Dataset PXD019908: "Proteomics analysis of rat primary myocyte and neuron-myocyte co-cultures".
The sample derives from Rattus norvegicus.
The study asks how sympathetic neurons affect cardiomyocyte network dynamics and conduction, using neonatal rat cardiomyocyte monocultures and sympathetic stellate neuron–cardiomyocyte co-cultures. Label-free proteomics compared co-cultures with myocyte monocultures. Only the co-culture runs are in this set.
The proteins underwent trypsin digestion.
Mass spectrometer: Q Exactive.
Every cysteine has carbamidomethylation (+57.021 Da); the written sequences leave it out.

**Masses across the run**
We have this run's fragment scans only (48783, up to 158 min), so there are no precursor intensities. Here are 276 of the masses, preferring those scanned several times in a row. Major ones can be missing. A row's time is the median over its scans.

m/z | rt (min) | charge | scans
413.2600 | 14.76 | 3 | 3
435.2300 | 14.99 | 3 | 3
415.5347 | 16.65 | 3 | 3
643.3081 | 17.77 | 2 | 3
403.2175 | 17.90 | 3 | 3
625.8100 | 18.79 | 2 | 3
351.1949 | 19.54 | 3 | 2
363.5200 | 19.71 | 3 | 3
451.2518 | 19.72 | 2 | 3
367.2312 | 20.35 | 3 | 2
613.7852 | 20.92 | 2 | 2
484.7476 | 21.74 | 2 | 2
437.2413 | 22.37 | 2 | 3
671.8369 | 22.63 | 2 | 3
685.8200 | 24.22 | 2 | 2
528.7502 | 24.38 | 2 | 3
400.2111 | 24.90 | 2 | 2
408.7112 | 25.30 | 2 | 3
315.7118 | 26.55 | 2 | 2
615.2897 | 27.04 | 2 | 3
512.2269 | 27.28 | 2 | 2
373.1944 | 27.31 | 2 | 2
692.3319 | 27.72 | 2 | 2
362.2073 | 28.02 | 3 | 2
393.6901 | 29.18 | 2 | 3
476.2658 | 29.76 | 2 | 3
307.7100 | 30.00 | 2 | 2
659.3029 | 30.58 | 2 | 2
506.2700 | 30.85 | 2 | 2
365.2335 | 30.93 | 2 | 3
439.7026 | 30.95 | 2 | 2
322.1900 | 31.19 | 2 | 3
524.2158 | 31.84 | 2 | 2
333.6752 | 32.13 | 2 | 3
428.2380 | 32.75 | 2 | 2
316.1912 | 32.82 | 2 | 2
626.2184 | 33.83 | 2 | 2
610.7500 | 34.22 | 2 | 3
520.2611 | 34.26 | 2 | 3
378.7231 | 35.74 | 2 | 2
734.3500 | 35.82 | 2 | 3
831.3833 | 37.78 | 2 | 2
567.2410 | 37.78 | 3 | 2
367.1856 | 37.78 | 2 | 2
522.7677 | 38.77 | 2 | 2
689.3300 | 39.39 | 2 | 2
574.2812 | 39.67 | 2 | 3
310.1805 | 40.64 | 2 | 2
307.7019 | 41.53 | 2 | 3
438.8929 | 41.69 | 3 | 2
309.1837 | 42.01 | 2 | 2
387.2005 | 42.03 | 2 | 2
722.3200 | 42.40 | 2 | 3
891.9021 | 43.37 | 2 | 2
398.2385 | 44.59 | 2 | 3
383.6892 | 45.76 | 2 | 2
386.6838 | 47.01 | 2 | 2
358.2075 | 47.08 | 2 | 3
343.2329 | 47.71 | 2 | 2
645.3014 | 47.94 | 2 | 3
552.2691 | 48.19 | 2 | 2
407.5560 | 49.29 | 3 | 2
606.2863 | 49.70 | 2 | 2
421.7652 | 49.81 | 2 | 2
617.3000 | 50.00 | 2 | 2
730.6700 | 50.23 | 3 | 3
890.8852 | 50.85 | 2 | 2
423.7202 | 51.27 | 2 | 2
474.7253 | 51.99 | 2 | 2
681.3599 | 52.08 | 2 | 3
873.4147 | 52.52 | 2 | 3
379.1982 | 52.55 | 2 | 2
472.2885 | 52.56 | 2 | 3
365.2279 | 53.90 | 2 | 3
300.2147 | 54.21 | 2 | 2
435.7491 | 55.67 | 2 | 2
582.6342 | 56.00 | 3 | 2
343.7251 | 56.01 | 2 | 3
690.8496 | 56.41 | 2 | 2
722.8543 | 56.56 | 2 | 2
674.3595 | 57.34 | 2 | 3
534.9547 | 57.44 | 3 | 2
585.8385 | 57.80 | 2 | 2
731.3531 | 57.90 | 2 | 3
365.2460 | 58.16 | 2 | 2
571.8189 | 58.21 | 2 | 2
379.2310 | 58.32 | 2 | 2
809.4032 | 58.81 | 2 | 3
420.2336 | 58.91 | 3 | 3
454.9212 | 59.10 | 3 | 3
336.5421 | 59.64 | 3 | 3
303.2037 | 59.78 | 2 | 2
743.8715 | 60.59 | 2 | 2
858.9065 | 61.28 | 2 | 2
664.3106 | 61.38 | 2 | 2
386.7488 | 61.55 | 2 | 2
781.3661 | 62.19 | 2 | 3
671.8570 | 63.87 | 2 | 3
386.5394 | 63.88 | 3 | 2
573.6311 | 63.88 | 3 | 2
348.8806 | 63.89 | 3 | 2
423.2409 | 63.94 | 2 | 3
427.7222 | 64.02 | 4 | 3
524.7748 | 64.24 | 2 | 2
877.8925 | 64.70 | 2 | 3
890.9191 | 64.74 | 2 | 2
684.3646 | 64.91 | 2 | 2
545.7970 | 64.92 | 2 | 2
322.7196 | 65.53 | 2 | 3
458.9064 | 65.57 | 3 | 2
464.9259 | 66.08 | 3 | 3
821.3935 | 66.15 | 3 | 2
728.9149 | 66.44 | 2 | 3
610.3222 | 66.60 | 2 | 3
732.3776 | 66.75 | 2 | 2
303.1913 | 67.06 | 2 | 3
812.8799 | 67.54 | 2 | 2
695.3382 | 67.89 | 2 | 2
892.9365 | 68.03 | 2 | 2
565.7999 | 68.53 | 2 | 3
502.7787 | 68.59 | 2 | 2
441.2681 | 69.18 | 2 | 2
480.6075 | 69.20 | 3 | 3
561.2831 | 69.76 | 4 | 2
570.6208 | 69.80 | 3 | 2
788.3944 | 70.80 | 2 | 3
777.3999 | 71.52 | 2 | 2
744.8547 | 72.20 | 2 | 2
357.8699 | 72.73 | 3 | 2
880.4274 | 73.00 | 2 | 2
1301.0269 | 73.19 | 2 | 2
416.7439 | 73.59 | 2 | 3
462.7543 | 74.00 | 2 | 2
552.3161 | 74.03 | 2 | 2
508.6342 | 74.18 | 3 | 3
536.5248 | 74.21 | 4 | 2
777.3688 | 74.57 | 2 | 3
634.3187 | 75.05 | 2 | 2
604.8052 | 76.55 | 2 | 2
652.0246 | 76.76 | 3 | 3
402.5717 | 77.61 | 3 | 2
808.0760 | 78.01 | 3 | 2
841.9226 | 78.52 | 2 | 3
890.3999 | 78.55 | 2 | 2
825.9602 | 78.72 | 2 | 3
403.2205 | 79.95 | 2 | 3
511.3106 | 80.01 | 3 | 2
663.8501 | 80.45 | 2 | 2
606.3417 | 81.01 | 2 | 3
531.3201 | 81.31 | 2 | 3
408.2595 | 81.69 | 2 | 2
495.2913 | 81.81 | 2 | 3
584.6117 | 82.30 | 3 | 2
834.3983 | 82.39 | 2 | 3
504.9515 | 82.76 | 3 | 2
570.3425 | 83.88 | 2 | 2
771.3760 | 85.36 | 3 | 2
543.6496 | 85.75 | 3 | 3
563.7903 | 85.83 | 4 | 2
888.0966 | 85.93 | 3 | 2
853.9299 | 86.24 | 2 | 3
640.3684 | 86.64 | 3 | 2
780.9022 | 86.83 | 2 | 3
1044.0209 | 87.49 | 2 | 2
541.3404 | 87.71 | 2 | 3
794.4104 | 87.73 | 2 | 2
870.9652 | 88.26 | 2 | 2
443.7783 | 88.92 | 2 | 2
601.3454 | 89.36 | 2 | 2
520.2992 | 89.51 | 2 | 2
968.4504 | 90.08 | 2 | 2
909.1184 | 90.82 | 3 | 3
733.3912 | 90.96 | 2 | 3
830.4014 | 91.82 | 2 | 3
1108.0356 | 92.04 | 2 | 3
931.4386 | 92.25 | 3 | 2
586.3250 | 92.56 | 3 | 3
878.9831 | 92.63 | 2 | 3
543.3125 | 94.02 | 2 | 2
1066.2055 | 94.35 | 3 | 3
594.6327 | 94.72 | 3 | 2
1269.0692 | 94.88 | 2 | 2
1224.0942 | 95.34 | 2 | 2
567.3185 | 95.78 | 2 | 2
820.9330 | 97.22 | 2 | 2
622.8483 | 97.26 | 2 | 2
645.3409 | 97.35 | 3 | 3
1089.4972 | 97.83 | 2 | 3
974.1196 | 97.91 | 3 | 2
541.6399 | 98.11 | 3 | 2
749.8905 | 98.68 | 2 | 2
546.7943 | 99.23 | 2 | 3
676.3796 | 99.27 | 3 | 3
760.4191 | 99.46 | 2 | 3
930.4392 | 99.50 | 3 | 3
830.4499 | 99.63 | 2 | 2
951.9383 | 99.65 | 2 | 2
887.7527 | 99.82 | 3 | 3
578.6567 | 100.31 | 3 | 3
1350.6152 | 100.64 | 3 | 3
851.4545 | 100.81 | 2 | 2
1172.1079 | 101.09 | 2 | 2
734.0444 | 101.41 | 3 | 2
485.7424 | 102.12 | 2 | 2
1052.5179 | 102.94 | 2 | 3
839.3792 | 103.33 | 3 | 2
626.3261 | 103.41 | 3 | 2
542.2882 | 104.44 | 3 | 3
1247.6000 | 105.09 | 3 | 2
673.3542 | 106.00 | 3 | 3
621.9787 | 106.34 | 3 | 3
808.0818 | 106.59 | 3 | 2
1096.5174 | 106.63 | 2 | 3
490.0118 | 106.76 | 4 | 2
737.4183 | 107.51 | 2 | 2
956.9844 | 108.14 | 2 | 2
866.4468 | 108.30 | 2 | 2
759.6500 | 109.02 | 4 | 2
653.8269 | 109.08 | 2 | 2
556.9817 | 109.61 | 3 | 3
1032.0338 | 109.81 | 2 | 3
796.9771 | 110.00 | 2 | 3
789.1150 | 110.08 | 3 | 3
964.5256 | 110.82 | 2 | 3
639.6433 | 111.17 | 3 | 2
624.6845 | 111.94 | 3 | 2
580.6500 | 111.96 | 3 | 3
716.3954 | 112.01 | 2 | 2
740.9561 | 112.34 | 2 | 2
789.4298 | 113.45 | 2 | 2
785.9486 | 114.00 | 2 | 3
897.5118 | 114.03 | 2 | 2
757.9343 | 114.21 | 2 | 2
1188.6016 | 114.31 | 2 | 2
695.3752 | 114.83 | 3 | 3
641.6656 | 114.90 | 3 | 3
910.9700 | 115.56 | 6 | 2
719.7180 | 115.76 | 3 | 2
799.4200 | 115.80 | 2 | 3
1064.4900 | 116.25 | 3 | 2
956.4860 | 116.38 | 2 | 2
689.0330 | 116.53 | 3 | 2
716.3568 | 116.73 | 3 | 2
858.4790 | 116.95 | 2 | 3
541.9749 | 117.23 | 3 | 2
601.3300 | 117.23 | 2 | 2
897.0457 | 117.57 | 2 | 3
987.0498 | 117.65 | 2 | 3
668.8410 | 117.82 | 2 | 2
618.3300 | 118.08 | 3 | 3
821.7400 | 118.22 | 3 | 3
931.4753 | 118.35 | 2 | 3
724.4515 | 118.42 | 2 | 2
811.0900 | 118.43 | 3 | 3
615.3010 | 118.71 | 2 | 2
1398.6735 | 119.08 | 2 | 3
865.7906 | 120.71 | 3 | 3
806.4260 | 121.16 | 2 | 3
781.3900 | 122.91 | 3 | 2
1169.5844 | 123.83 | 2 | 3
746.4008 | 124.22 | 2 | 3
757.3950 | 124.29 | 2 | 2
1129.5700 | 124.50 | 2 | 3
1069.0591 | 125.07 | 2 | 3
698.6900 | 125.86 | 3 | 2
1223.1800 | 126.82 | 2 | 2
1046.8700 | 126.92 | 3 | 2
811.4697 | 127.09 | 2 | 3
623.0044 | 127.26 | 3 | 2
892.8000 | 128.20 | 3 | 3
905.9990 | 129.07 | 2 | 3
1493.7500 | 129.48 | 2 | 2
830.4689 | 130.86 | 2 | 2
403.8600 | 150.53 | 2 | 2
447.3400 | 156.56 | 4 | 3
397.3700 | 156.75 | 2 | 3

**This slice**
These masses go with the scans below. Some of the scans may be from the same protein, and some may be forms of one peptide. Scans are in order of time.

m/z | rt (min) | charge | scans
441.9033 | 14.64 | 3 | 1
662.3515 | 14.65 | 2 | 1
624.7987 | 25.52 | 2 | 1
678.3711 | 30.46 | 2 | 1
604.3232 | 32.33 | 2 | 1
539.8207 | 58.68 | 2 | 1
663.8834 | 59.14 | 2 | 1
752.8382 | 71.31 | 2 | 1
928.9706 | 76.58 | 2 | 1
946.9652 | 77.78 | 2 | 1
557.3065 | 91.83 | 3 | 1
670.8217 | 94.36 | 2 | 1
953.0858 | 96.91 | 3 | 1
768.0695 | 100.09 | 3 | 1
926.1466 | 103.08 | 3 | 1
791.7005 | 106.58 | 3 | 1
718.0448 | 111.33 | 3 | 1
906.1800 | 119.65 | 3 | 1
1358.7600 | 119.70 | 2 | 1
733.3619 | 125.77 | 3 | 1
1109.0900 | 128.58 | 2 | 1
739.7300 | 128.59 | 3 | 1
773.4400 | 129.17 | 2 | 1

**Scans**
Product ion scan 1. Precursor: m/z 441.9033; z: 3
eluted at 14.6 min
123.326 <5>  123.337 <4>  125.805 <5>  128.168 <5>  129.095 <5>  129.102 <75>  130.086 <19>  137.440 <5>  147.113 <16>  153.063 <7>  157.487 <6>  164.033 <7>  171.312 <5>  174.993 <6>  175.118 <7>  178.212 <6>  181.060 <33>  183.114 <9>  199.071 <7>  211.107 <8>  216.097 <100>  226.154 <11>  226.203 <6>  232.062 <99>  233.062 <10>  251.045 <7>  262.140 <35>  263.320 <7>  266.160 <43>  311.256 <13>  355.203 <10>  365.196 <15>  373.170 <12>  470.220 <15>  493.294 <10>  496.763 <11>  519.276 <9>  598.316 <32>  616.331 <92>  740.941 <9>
Fragment assignments:
216.097  b2
616.331  y5
129.102  y1-H2O
266.160  internal HK
262.140  y2
598.316  y5-H2O
130.086  y1-NH3
147.113  y1
365.196  internal VQH
373.170  y3-H2O
496.763  y8-NH3(2+)
226.154  internal KP
519.276  y4
199.071  b2-NH3
Best match: SQVQHKPKEDK
P(correct): 99%
Protein: 1-phosphatidylinositol 4,5-bisphosphate phosphodiesterase delta-1 (Plcd1, P10688)

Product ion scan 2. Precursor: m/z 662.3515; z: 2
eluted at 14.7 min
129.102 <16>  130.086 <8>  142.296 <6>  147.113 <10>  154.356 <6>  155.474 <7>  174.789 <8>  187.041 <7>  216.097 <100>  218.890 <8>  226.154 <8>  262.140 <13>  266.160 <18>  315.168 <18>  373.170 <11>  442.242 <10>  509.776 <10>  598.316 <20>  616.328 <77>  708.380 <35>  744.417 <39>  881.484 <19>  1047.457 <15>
The same neutral mass as scan 1, at another charge and at about the same time. Recurring here: that scan's b2, y1, y2 and y5.
Fragment assignments:
216.097  b2
616.328  y5
744.417  y6
708.380  b6
598.316  y5-H2O
881.484  y7
266.160  internal HK
315.168  b3
129.102  y1-H2O
262.140  y2
373.170  y3-H2O
147.113  y1
226.154  internal KP
130.086  y1-NH3
Best match: SQVQHKPKEDK
P(correct): 99%
Protein: 1-phosphatidylinositol 4,5-bisphosphate phosphodiesterase delta-1 (Plcd1, P10688)

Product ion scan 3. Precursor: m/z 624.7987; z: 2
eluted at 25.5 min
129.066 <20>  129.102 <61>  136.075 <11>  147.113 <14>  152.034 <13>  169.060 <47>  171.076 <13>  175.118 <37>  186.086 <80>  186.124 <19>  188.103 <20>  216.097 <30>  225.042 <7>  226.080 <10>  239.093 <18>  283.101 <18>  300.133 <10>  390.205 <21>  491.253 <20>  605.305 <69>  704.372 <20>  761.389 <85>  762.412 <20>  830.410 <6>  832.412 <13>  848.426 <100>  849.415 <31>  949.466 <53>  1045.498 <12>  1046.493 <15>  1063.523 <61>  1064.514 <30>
Fragment assignments:
848.426  y9
761.389  y8
186.086  b2
605.305  y6
1063.523  y11
949.466  y10
169.060  b2-NH3
175.118  y1
216.097  internal NT
390.205  y4
188.103  internal NT-CO
491.253  y5
704.372  y7
283.101  b3-NH3
1046.493  y11-NH3
1045.498  y11-H2O
300.133  b3
830.410  y9-H2O
Best match: GQNTSGVNTGSAR
P(correct): 99%
Protein: Fibronectin type III domain containing 3a (Fndc3a, A0A8I6AXU9)

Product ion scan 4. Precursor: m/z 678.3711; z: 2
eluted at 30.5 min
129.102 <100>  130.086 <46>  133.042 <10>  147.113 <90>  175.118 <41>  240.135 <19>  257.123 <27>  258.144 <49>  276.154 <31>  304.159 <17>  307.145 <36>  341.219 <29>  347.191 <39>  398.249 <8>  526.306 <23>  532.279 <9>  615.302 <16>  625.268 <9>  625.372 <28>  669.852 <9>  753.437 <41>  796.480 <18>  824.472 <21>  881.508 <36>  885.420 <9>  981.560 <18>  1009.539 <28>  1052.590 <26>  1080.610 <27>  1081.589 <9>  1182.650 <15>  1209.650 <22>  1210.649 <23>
Fragment assignments:
129.102  y1-H2O
147.113  y1
258.144  y2-H2O
130.086  y1-NH3
753.437  b6
347.191  y3
881.508  b8
276.154  y2
1009.539  b9
625.372  b5
1080.610  b10
257.123  internal QQ
1052.590  a10
526.306  b4
1210.649  b11 iso1
1209.650  b11
824.472  b7
981.560  a9
796.480  a7
669.852  precursor-NH3(2+)
532.279  y5
398.249  b3
Best match: RLQQVQAGQAEK
P(correct): 99%
Protein: Phenylalanine--tRNA ligase alpha subunit (Farsa, Q505J8)

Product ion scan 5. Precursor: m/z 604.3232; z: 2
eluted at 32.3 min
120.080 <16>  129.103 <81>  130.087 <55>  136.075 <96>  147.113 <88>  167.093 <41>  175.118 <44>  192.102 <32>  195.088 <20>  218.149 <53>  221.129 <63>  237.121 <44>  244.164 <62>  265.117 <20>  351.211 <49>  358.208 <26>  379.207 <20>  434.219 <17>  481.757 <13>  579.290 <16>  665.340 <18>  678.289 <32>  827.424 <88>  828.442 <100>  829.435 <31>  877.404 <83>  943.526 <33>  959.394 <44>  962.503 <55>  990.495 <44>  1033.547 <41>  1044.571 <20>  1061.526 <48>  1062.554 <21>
Fragment assignments:
136.075  imm. Y
147.113  y1
877.404  b8
129.103  y1-H2O
130.087  y1-NH3
962.503  a9
218.149  y2
1061.526  b10
990.495  b9
237.121  a2
943.526  y9
1044.571  y10
265.117  b2
579.290  b5
Best match: YTGTRPSNLAK
P(correct): 99%
Protein: UDP-glucuronosyltransferase 1A6 (Ugt1a6, P08430) (or a close relative)

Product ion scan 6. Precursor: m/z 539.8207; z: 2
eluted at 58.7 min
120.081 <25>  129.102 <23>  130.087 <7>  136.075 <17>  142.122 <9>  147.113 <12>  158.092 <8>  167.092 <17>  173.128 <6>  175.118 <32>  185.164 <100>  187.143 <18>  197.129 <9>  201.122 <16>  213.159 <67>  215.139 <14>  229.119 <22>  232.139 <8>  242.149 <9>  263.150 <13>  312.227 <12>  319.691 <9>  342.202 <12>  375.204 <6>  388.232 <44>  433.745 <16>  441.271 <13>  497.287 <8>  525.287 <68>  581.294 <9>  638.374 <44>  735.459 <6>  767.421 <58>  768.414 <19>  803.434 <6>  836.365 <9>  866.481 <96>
Fragment assignments:
185.164  a2
866.481  y8
525.287  y5
213.159  b2
767.421  y7
638.374  y6
388.232  y4
175.118  y1
229.119  internal VE
201.122  internal VE-CO
433.745  y8(2+)
263.150  y5(2+)
441.271  b4
342.202  internal IVE
312.227  b3
319.691  y6(2+)
232.139  y2
158.092  y1-NH3
375.204  y7-H2O(2+)
Best match: VIVEIHGVGR
P(correct): 99%
Protein: 1-phosphatidylinositol 4,5-bisphosphate phosphodiesterase delta-1 (Plcd1, P10688)

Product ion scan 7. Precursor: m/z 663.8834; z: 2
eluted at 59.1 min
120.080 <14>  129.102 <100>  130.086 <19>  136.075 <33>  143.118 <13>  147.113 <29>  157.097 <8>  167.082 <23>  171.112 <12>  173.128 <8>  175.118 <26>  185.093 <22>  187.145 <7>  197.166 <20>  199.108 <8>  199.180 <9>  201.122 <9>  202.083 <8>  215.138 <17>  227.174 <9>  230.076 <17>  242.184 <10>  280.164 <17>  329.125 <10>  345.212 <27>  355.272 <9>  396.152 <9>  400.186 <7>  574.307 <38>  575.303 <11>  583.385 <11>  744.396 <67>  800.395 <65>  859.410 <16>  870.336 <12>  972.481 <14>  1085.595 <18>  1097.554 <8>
Fragment assignments:
129.102  y1-H2O
744.396  y7
147.113  y1
345.212  y3
130.086  y1-NH3
1085.595  y10
859.410  y8
972.481  y9
583.385  b5
242.184  b2
355.272  b3
Best match: KLLLDPSNTPTK
P(correct): 99%
Protein: Ragulator complex protein LAMTOR1 (Lamtor1, Q6P791)

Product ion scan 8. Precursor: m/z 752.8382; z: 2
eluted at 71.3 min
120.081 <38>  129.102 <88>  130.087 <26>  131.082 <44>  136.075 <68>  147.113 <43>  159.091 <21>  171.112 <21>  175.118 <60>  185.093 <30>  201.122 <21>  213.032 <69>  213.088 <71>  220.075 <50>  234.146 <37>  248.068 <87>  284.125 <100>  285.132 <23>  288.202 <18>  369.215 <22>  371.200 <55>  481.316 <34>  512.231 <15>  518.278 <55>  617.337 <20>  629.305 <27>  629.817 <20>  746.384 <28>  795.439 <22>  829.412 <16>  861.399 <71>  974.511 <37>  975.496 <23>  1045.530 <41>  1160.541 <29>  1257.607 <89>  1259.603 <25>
Fragment assignments:
284.125  internal PDA
1257.607  y11
129.102  y1-H2O
248.068  b2
861.399  y7
213.088  internal PD
371.200  y3
518.278  y4
220.075  a2
147.113  y1
1045.530  y9
120.081  imm. F
974.511  y8
234.146  y2
185.093  internal PD-CO
1160.541  y10
746.384  y6
629.305  y11(2+)
130.087  y1-NH3
285.132  internal FH
617.337  y5
512.231  internal PDAID
Best match: SCPDAIDEVFHSK
P(correct): 99%
Protein: CD9 antigen (Cd9, P40241)

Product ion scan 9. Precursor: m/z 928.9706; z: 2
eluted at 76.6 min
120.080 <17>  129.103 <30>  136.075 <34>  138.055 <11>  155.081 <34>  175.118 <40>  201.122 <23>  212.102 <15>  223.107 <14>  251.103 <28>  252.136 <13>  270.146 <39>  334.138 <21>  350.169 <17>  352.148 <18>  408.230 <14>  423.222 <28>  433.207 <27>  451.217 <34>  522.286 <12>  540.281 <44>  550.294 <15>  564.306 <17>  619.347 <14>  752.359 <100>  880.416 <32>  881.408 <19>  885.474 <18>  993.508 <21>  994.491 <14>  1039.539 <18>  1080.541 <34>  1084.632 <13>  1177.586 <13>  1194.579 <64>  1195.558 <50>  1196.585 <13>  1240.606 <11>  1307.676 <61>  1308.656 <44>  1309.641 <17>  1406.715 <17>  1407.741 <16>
Fragment assignments:
752.359  y6
1194.579  y10
1307.676  y11
540.281  y4
175.118  y1
270.146  b3-H2O
136.075  imm. Y
451.217  b4
1080.541  y9
880.416  y7
423.222  a4
251.103  internal SY
433.207  b4-H2O
201.122  b2
334.138  internal TSY-H2O
993.508  y8
352.148  internal TSY
350.169  internal SYV
1406.715  y12
550.294  b5
223.107  internal SY-CO
Best match: VTSYVINSLQPDTTYR
P(correct): 99%
Protein: Fibronectin type III domain containing 3a (Fndc3a, A0A8I6AXU9)

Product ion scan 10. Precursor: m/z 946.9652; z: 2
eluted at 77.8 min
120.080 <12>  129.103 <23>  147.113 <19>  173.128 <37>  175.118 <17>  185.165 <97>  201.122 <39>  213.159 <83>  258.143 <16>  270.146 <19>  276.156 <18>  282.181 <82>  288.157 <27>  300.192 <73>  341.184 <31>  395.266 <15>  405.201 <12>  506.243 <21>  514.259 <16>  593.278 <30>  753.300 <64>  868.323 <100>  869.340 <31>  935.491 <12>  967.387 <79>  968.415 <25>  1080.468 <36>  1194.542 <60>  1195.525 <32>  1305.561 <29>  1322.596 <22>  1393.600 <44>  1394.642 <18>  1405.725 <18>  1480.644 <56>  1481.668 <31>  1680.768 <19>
Fragment assignments:
868.323  y7
185.165  a2
213.159  b2
282.181  b3-H2O
967.387  y8
300.192  b3
753.300  y6
1194.542  y10
1480.644  y13
1393.600  y12
201.122  internal SL
173.128  internal SL-CO
1080.468  y9
593.278  y5
1305.561  y11-NH3
288.157  internal SLS
129.103  y1-H2O
1322.596  y11
506.243  y4
1680.768  y15
147.113  y1
270.146  internal SLS-H2O
276.156  y2
258.143  y2-H2O
395.266  b4-H2O
405.201  y3
Best match: LVSLSAQNLVDCSTEEK
P(correct): 99%
Protein: Cathepsin S (Ctss, Q02765)

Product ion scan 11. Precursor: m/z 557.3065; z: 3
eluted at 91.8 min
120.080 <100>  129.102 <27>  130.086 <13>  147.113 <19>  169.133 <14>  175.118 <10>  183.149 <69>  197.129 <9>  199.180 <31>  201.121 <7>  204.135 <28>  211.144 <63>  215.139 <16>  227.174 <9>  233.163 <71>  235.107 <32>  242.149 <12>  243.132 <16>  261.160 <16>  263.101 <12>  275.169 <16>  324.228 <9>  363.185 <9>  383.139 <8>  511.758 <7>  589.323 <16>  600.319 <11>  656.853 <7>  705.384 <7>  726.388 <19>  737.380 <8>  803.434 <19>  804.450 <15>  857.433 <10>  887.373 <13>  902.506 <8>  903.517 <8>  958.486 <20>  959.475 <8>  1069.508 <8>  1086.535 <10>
Fragment assignments:
120.080  imm. F
233.163  a2
183.149  internal PL-CO
211.144  internal PL
199.180  internal LI-CO
204.135  y2
129.102  y1-H2O
958.486  y9
147.113  y1
726.388  y7
275.169  y3
261.160  b2
589.323  y6
130.086  y1-NH3
242.149  internal IQ
600.319  y11(2+)
1086.535  y10
857.433  y8
324.228  internal PLI
227.174  internal LI
1069.508  y10-NH3
705.384  y13(2+)
656.853  y12(2+)
Best match: LFPLIQTMHSNLAGK
P(correct): 99%
Protein: Polyadenylate-binding protein (Pabpc4, G3V9N0)

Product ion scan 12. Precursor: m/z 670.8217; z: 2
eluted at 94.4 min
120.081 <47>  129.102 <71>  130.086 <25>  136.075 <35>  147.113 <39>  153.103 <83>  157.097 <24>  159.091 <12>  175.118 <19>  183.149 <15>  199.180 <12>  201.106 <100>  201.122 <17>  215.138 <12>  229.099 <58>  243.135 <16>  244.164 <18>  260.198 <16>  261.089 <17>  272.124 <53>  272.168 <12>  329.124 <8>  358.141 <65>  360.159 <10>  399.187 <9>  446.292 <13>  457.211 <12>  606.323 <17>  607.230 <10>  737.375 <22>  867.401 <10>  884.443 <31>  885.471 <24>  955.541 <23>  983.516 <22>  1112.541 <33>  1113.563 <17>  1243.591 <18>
Fragment assignments: no ion series assigned
Best match: unidentified

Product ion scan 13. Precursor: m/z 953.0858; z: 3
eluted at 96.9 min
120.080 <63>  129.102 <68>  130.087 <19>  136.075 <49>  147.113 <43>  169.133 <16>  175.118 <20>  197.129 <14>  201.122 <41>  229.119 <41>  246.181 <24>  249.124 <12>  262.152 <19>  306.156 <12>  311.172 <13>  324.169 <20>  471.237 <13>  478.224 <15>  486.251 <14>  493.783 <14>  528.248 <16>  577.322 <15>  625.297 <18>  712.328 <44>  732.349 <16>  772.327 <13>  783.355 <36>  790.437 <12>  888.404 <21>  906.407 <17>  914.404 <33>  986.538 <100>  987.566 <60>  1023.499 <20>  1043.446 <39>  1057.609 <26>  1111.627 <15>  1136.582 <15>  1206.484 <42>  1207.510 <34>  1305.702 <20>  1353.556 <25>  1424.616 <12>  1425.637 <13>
Fragment assignments:
120.080  imm. F
136.075  imm. Y
712.328  y6
1043.446  y9
783.355  y7
914.404  y8
1353.556  y11
888.404  b9-H2O
175.118  y1
324.169  b3
262.152  y2
625.297  y5
906.407  b9
732.349  b7
528.248  b5
478.224  y4
471.237  b4
1424.616  y12
306.156  b3-H2O
Best match: SVHFGGFSSPGTSGQAFYEMASFSESR
P(correct): 99%
Protein: 1-phosphatidylinositol 4,5-bisphosphate phosphodiesterase delta-1 (Plcd1, P10688)

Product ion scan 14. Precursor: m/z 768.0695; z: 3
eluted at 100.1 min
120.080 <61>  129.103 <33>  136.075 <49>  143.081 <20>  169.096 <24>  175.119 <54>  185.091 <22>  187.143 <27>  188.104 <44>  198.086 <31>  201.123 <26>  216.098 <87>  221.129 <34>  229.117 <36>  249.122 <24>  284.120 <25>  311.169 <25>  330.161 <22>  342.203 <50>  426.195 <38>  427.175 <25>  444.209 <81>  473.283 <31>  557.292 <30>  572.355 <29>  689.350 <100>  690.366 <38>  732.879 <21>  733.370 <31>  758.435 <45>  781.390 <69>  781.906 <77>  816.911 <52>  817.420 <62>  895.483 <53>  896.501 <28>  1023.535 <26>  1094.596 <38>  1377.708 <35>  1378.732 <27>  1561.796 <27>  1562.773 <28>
Fragment assignments:
689.350  y12(2+)
216.098  b2
444.209  b4
781.390  y14(2+)
175.119  y1
895.483  y7
816.911  y15(2+)
342.203  internal LDL
758.435  y6
188.104  a2
426.195  b4-H2O
1094.596  y9
229.117  internal LD
1377.708  y12
473.283  y4
198.086  b2-H2O
557.292  b5
572.355  y5
1561.796  y14
1023.535  y8
201.123  internal LD-CO
311.169  b3-H2O
427.175  b4-NH3
169.096  internal AP
185.091  internal PS
732.879  y13(2+)
Best match: NTLDLIAPSPADAQHWVQGLR
P(correct): 99%
Protein: 1-phosphatidylinositol 4,5-bisphosphate phosphodiesterase delta-1 (Plcd1, P10688)

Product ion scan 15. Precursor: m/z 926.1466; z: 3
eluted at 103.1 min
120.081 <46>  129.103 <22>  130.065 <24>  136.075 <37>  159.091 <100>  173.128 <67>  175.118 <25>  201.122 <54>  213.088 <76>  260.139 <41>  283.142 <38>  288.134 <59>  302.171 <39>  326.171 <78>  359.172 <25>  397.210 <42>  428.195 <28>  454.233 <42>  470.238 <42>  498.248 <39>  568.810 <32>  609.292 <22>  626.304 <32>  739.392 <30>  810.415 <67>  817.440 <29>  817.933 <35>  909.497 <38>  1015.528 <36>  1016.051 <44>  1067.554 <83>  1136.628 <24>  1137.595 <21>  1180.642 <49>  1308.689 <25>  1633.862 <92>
Fragment assignments:
159.091  imm. W
1633.862  y15
1067.554  y10
326.171  internal PDL
213.088  internal PD
810.415  y7
173.128  a2
288.134  internal TW
201.122  b2
1180.642  y11
397.210  internal PDLA
470.238  b4-H2O
260.139  internal TW-CO
498.248  y4
302.171  b3
909.497  y8
1015.528  y19(2+)
626.304  y5
739.392  y6
817.440  y15(2+)
359.172  internal TWA
1308.689  y12
175.118  y1
Best match: SITWASTPDLAPDLQISAVALQHEGR
P(correct): 99%
Protein: Cell surface glycoprotein CD200 receptor 1 (Cd200r1, Q9ES58)

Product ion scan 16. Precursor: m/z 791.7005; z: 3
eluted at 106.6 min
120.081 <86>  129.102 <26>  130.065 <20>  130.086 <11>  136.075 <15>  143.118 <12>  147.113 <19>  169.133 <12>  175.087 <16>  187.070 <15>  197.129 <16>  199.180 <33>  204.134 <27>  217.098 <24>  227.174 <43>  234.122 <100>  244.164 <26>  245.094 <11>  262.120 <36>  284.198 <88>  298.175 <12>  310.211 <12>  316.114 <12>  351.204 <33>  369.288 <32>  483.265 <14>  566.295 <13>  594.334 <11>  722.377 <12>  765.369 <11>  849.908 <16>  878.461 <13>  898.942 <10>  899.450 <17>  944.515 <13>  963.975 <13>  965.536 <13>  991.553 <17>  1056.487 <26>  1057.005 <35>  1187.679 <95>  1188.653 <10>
Fragment assignments:
234.122  a2
120.081  imm. F
262.120  b2
351.204  y3
204.134  y2
129.102  y1-H2O
1056.487  y18(2+)
147.113  y1
899.450  y15(2+) iso1
566.295  y5
316.114  internal GEE
130.086  y1-NH3
245.094  b2-NH3
898.942  y15(2+)
Best match: NFGEEVDDENLRELFSQFGK
P(correct): 90%
Protein: Polyadenylate-binding protein (Pabpc4, G3V9N0)

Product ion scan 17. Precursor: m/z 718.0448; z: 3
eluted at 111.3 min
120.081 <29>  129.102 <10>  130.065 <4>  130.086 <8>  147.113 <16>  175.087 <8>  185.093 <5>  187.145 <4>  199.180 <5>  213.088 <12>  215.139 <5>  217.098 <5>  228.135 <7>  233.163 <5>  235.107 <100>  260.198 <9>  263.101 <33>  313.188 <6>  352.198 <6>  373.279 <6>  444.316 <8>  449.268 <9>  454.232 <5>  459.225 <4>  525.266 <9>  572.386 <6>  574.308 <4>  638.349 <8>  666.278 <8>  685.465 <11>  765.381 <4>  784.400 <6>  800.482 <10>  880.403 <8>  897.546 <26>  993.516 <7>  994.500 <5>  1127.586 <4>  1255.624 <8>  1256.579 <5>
Fragment assignments:
235.107  a2
263.101  b2
120.081  imm. F
897.546  y8
147.113  y1
213.088  internal DP
685.465  y6
129.102  y1-H2O
800.482  y7
260.198  y2
525.266  internal PDLQA
449.268  y8(2+)
130.086  y1-NH3
444.316  y4
638.349  internal PDLQAL
313.188  internal LQA
373.279  y3
352.198  internal TLH
784.400  b7
572.386  y5
215.139  internal LT
185.093  internal DP-CO
454.232  internal PDLQ
994.500  b18-H2O(2+)
459.225  b4-H2O
1127.586  y10
187.145  y3(2+)
Best match: DFLTLHGLQDDPDLQALLK
P(correct): 99%
Protein: 1-phosphatidylinositol 4,5-bisphosphate phosphodiesterase delta-1 (Plcd1, P10688)

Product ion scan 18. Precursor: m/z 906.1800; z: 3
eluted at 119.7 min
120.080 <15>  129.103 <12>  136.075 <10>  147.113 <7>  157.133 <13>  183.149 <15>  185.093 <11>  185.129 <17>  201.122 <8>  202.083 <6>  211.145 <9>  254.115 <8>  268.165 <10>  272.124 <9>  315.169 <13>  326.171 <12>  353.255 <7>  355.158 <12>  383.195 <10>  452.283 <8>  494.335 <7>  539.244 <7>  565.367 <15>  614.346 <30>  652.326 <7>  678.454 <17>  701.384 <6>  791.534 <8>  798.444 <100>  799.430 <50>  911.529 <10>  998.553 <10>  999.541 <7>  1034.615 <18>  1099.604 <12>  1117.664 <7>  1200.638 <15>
Fragment assignments:
798.444  y7
614.346  y5
1034.615  b10
678.454  b7
185.129  b2
1200.638  y11
565.367  b6
183.149  internal PI-CO
157.133  a2
1099.604  y10
129.103  y1-H2O
326.171  internal PLD
185.093  internal PS
998.553  y9
911.529  y8
383.195  internal PLDG
268.165  internal LGP
211.145  internal PI
272.124  internal DGV
791.534  b8
201.122  internal VT
452.283  b5
147.113  y1
652.326  internal PSPEQL
539.244  internal PSPEQ
701.384  y6
Best match: AILGPILLDQPLDGVTTSLPSPEQLK at M+1
P(correct): 99%
Protein: 1-phosphatidylinositol 4,5-bisphosphate phosphodiesterase delta-1 (Plcd1, P10688)

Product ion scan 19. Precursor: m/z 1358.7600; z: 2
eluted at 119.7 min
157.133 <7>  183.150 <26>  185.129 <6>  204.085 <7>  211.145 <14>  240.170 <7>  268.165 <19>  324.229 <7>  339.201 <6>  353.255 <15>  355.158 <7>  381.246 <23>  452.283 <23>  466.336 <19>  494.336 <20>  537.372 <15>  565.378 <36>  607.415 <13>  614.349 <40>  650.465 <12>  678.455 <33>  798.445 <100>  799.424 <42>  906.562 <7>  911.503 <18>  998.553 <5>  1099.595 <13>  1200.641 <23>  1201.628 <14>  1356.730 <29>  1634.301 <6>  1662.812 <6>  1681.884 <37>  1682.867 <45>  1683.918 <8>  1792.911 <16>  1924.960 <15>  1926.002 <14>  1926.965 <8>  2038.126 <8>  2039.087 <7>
Fragment assignments:
798.445  y7
614.349  y5
1681.884  y16
565.378  b6
678.455  b7
1356.730  y13
183.150  internal PI-CO
381.246  internal ILGP
1200.641  y11
452.283  b5
268.165  internal LGP
911.503  y8
1792.911  y17-NH3
537.372  a6
1924.960  y18
211.145  internal PI
1099.595  y10
355.158  internal PEQ
906.562  b9
324.229  internal PIL
157.133  a2
339.201  internal QPL
185.129  b2
998.553  y9
Best match: AILGPILLDQPLDGVTTSLPSPEQLK at M+1
P(correct): 99%
Protein: 1-phosphatidylinositol 4,5-bisphosphate phosphodiesterase delta-1 (Plcd1, P10688)

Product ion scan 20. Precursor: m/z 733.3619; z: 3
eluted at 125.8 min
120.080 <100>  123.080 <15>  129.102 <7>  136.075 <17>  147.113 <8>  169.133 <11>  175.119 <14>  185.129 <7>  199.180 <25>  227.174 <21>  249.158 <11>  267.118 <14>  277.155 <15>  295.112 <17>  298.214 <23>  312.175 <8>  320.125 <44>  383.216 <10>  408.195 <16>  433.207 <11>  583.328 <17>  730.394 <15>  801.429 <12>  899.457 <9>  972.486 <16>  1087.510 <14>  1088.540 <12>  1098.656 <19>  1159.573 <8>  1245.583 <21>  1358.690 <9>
Fragment assignments:
120.080  imm. F
320.125  b3
199.180  internal LL-CO
1245.583  y12
227.174  internal LL
136.075  imm. Y
583.328  y5
295.112  internal MY
408.195  internal LMY
972.486  y9
277.155  internal YL
730.394  y6
175.119  y1
1087.510  y10
801.429  y7
249.158  internal YL-CO
433.207  b4
383.216  y3
1358.690  y13
312.175  y2
185.129  internal LA
Best match: DGFLMYLLSADGNAFSLAHR
P(correct): 99%
Protein: 1-phosphatidylinositol 4,5-bisphosphate phosphodiesterase delta-1 (Plcd1, P10688)

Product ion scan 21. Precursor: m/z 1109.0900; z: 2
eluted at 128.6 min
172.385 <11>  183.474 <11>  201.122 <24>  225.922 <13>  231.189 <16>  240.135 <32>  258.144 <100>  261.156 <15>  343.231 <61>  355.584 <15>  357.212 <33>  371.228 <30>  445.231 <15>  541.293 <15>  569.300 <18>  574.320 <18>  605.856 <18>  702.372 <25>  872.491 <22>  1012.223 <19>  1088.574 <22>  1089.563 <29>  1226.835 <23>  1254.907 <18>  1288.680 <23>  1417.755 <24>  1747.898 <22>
Fragment assignments:
258.144  b3
357.212  internal SGLV
240.135  b3-H2O
371.228  b4
702.372  y6
201.122  b2
1288.680  y12
1088.574  y10
872.491  y8
574.320  y5
261.156  y2
Best match: ISGLVTEVESLTDAVQALENK at M+1
P(correct): 90%
Protein: Isoform 2 of Inhibitor of nuclear factor kappa-B kinase-interacting protein (Ikbip, Q5EAJ6-2) (or a close relative)

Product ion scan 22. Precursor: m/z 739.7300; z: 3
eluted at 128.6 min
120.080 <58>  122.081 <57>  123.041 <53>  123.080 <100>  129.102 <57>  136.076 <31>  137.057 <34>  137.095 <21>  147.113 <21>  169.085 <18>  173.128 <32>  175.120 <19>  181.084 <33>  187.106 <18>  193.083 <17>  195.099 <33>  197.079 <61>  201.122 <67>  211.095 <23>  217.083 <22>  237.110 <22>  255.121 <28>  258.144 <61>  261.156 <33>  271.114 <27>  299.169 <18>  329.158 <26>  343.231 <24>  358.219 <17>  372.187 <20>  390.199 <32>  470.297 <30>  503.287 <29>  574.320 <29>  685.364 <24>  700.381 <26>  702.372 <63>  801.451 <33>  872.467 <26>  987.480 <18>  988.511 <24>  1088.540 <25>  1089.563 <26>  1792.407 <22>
Fragment assignments:
201.122  b2
702.372  y6
258.144  b3
129.102  y1-H2O
801.451  y7
261.156  y2
173.128  a2
390.199  y3
470.297  b5
574.320  y5
503.287  y4
700.381  b7
872.467  y8
1088.540  y10
685.364  y6-NH3
147.113  y1
372.187  y3-H2O
299.169  internal AVQ
Best match: ISGLVTEVESLTDAVQALENK at M+1
P(correct): 99%
Protein: Isoform 2 of Inhibitor of nuclear factor kappa-B kinase-interacting protein (Ikbip, Q5EAJ6-2) (or a close relative)

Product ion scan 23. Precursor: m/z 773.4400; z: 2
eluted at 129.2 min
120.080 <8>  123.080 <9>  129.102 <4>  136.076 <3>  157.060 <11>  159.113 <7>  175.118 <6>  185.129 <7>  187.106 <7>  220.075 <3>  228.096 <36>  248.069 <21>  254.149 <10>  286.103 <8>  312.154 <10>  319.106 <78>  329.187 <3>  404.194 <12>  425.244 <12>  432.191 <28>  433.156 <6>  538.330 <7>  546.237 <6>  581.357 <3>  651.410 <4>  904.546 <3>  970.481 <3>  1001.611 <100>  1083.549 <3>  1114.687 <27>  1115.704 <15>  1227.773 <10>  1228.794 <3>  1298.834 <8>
Fragment assignments:
1001.611  y9
319.106  b3
432.191  b4
1114.687  y10
248.069  b2
404.194  a4
1227.773  y11
1298.834  y12
120.080  imm. F
185.129  internal AI
175.118  y1
904.546  y8
220.075  a2
Best match: SCAILPTVLVAVFR
P(correct): 90%
Protein: Natural resistance-associated macrophage protein 1 (Slc11a1, P70553)

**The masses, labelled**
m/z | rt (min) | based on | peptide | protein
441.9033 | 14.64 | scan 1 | SQVQHKPKEDK | Plcd1
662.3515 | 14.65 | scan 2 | SQVQHKPKEDK | Plcd1
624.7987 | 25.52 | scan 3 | GQNTSGVNTGSAR | Fndc3a
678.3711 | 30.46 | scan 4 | RLQQVQAGQAEK | Farsa
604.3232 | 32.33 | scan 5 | YTGTRPSNLAK | Ugt1a6 (or a close relative)
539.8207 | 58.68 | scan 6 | VIVEIHGVGR | Plcd1
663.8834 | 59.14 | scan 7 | KLLLDPSNTPTK | Lamtor1
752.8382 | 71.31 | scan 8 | SCPDAIDEVFHSK | Cd9
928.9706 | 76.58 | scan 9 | VTSYVINSLQPDTTYR | Fndc3a
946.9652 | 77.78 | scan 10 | LVSLSAQNLVDCSTEEK | Ctss
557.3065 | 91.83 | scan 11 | LFPLIQTMHSNLAGK | Pabpc4
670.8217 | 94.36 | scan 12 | unassigned | -
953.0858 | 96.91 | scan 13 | SVHFGGFSSPGTSGQAFYEMASFSESR | Plcd1
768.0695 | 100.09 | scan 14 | NTLDLIAPSPADAQHWVQGLR | Plcd1
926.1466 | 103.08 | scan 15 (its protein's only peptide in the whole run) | SITWASTPDLAPDLQISAVALQHEGR | Cd200r1 (rests on one peptide)
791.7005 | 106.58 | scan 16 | NFGEEVDDENLRELFSQFGK | Pabpc4
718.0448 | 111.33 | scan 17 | DFLTLHGLQDDPDLQALLK | Plcd1
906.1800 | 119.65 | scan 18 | AILGPILLDQPLDGVTTSLPSPEQLK at M+1 | Plcd1
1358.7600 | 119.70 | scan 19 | AILGPILLDQPLDGVTTSLPSPEQLK at M+1 | Plcd1
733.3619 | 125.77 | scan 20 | DGFLMYLLSADGNAFSLAHR | Plcd1
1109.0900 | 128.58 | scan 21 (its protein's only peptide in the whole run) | ISGLVTEVESLTDAVQALENK at M+1 | Ikbip (or a close relative) (rests on one peptide)
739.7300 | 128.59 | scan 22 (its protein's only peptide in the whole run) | ISGLVTEVESLTDAVQALENK at M+1 | Ikbip (or a close relative) (rests on one peptide)
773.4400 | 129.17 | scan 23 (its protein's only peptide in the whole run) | SCAILPTVLVAVFR | Slc11a1 (rests on one peptide)

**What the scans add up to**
- Scans 1, 2, 6, 13, 14, 17, 18, 19 and 20: 7 peptides of 1-phosphatidylinositol 4,5-bisphosphate phosphodiesterase delta-1 (Plcd1, P10688). These scans cover residues 6-24, 106-126, 273-292, 407-432, 475-485, 501-527 and 656-665 of its 756 residues.
- Scans 3 and 9: 2 peptides of Fibronectin type III domain containing 3a (Fndc3a, A0A8I6AXU9). These scans cover residues 244-256 and 930-945 of its 1218 residues.
- Scans 11 and 16: 2 peptides of Polyadenylate-binding protein (Pabpc4, G3V9N0). These scans cover residues 197-216 and 591-605 of its 660 residues.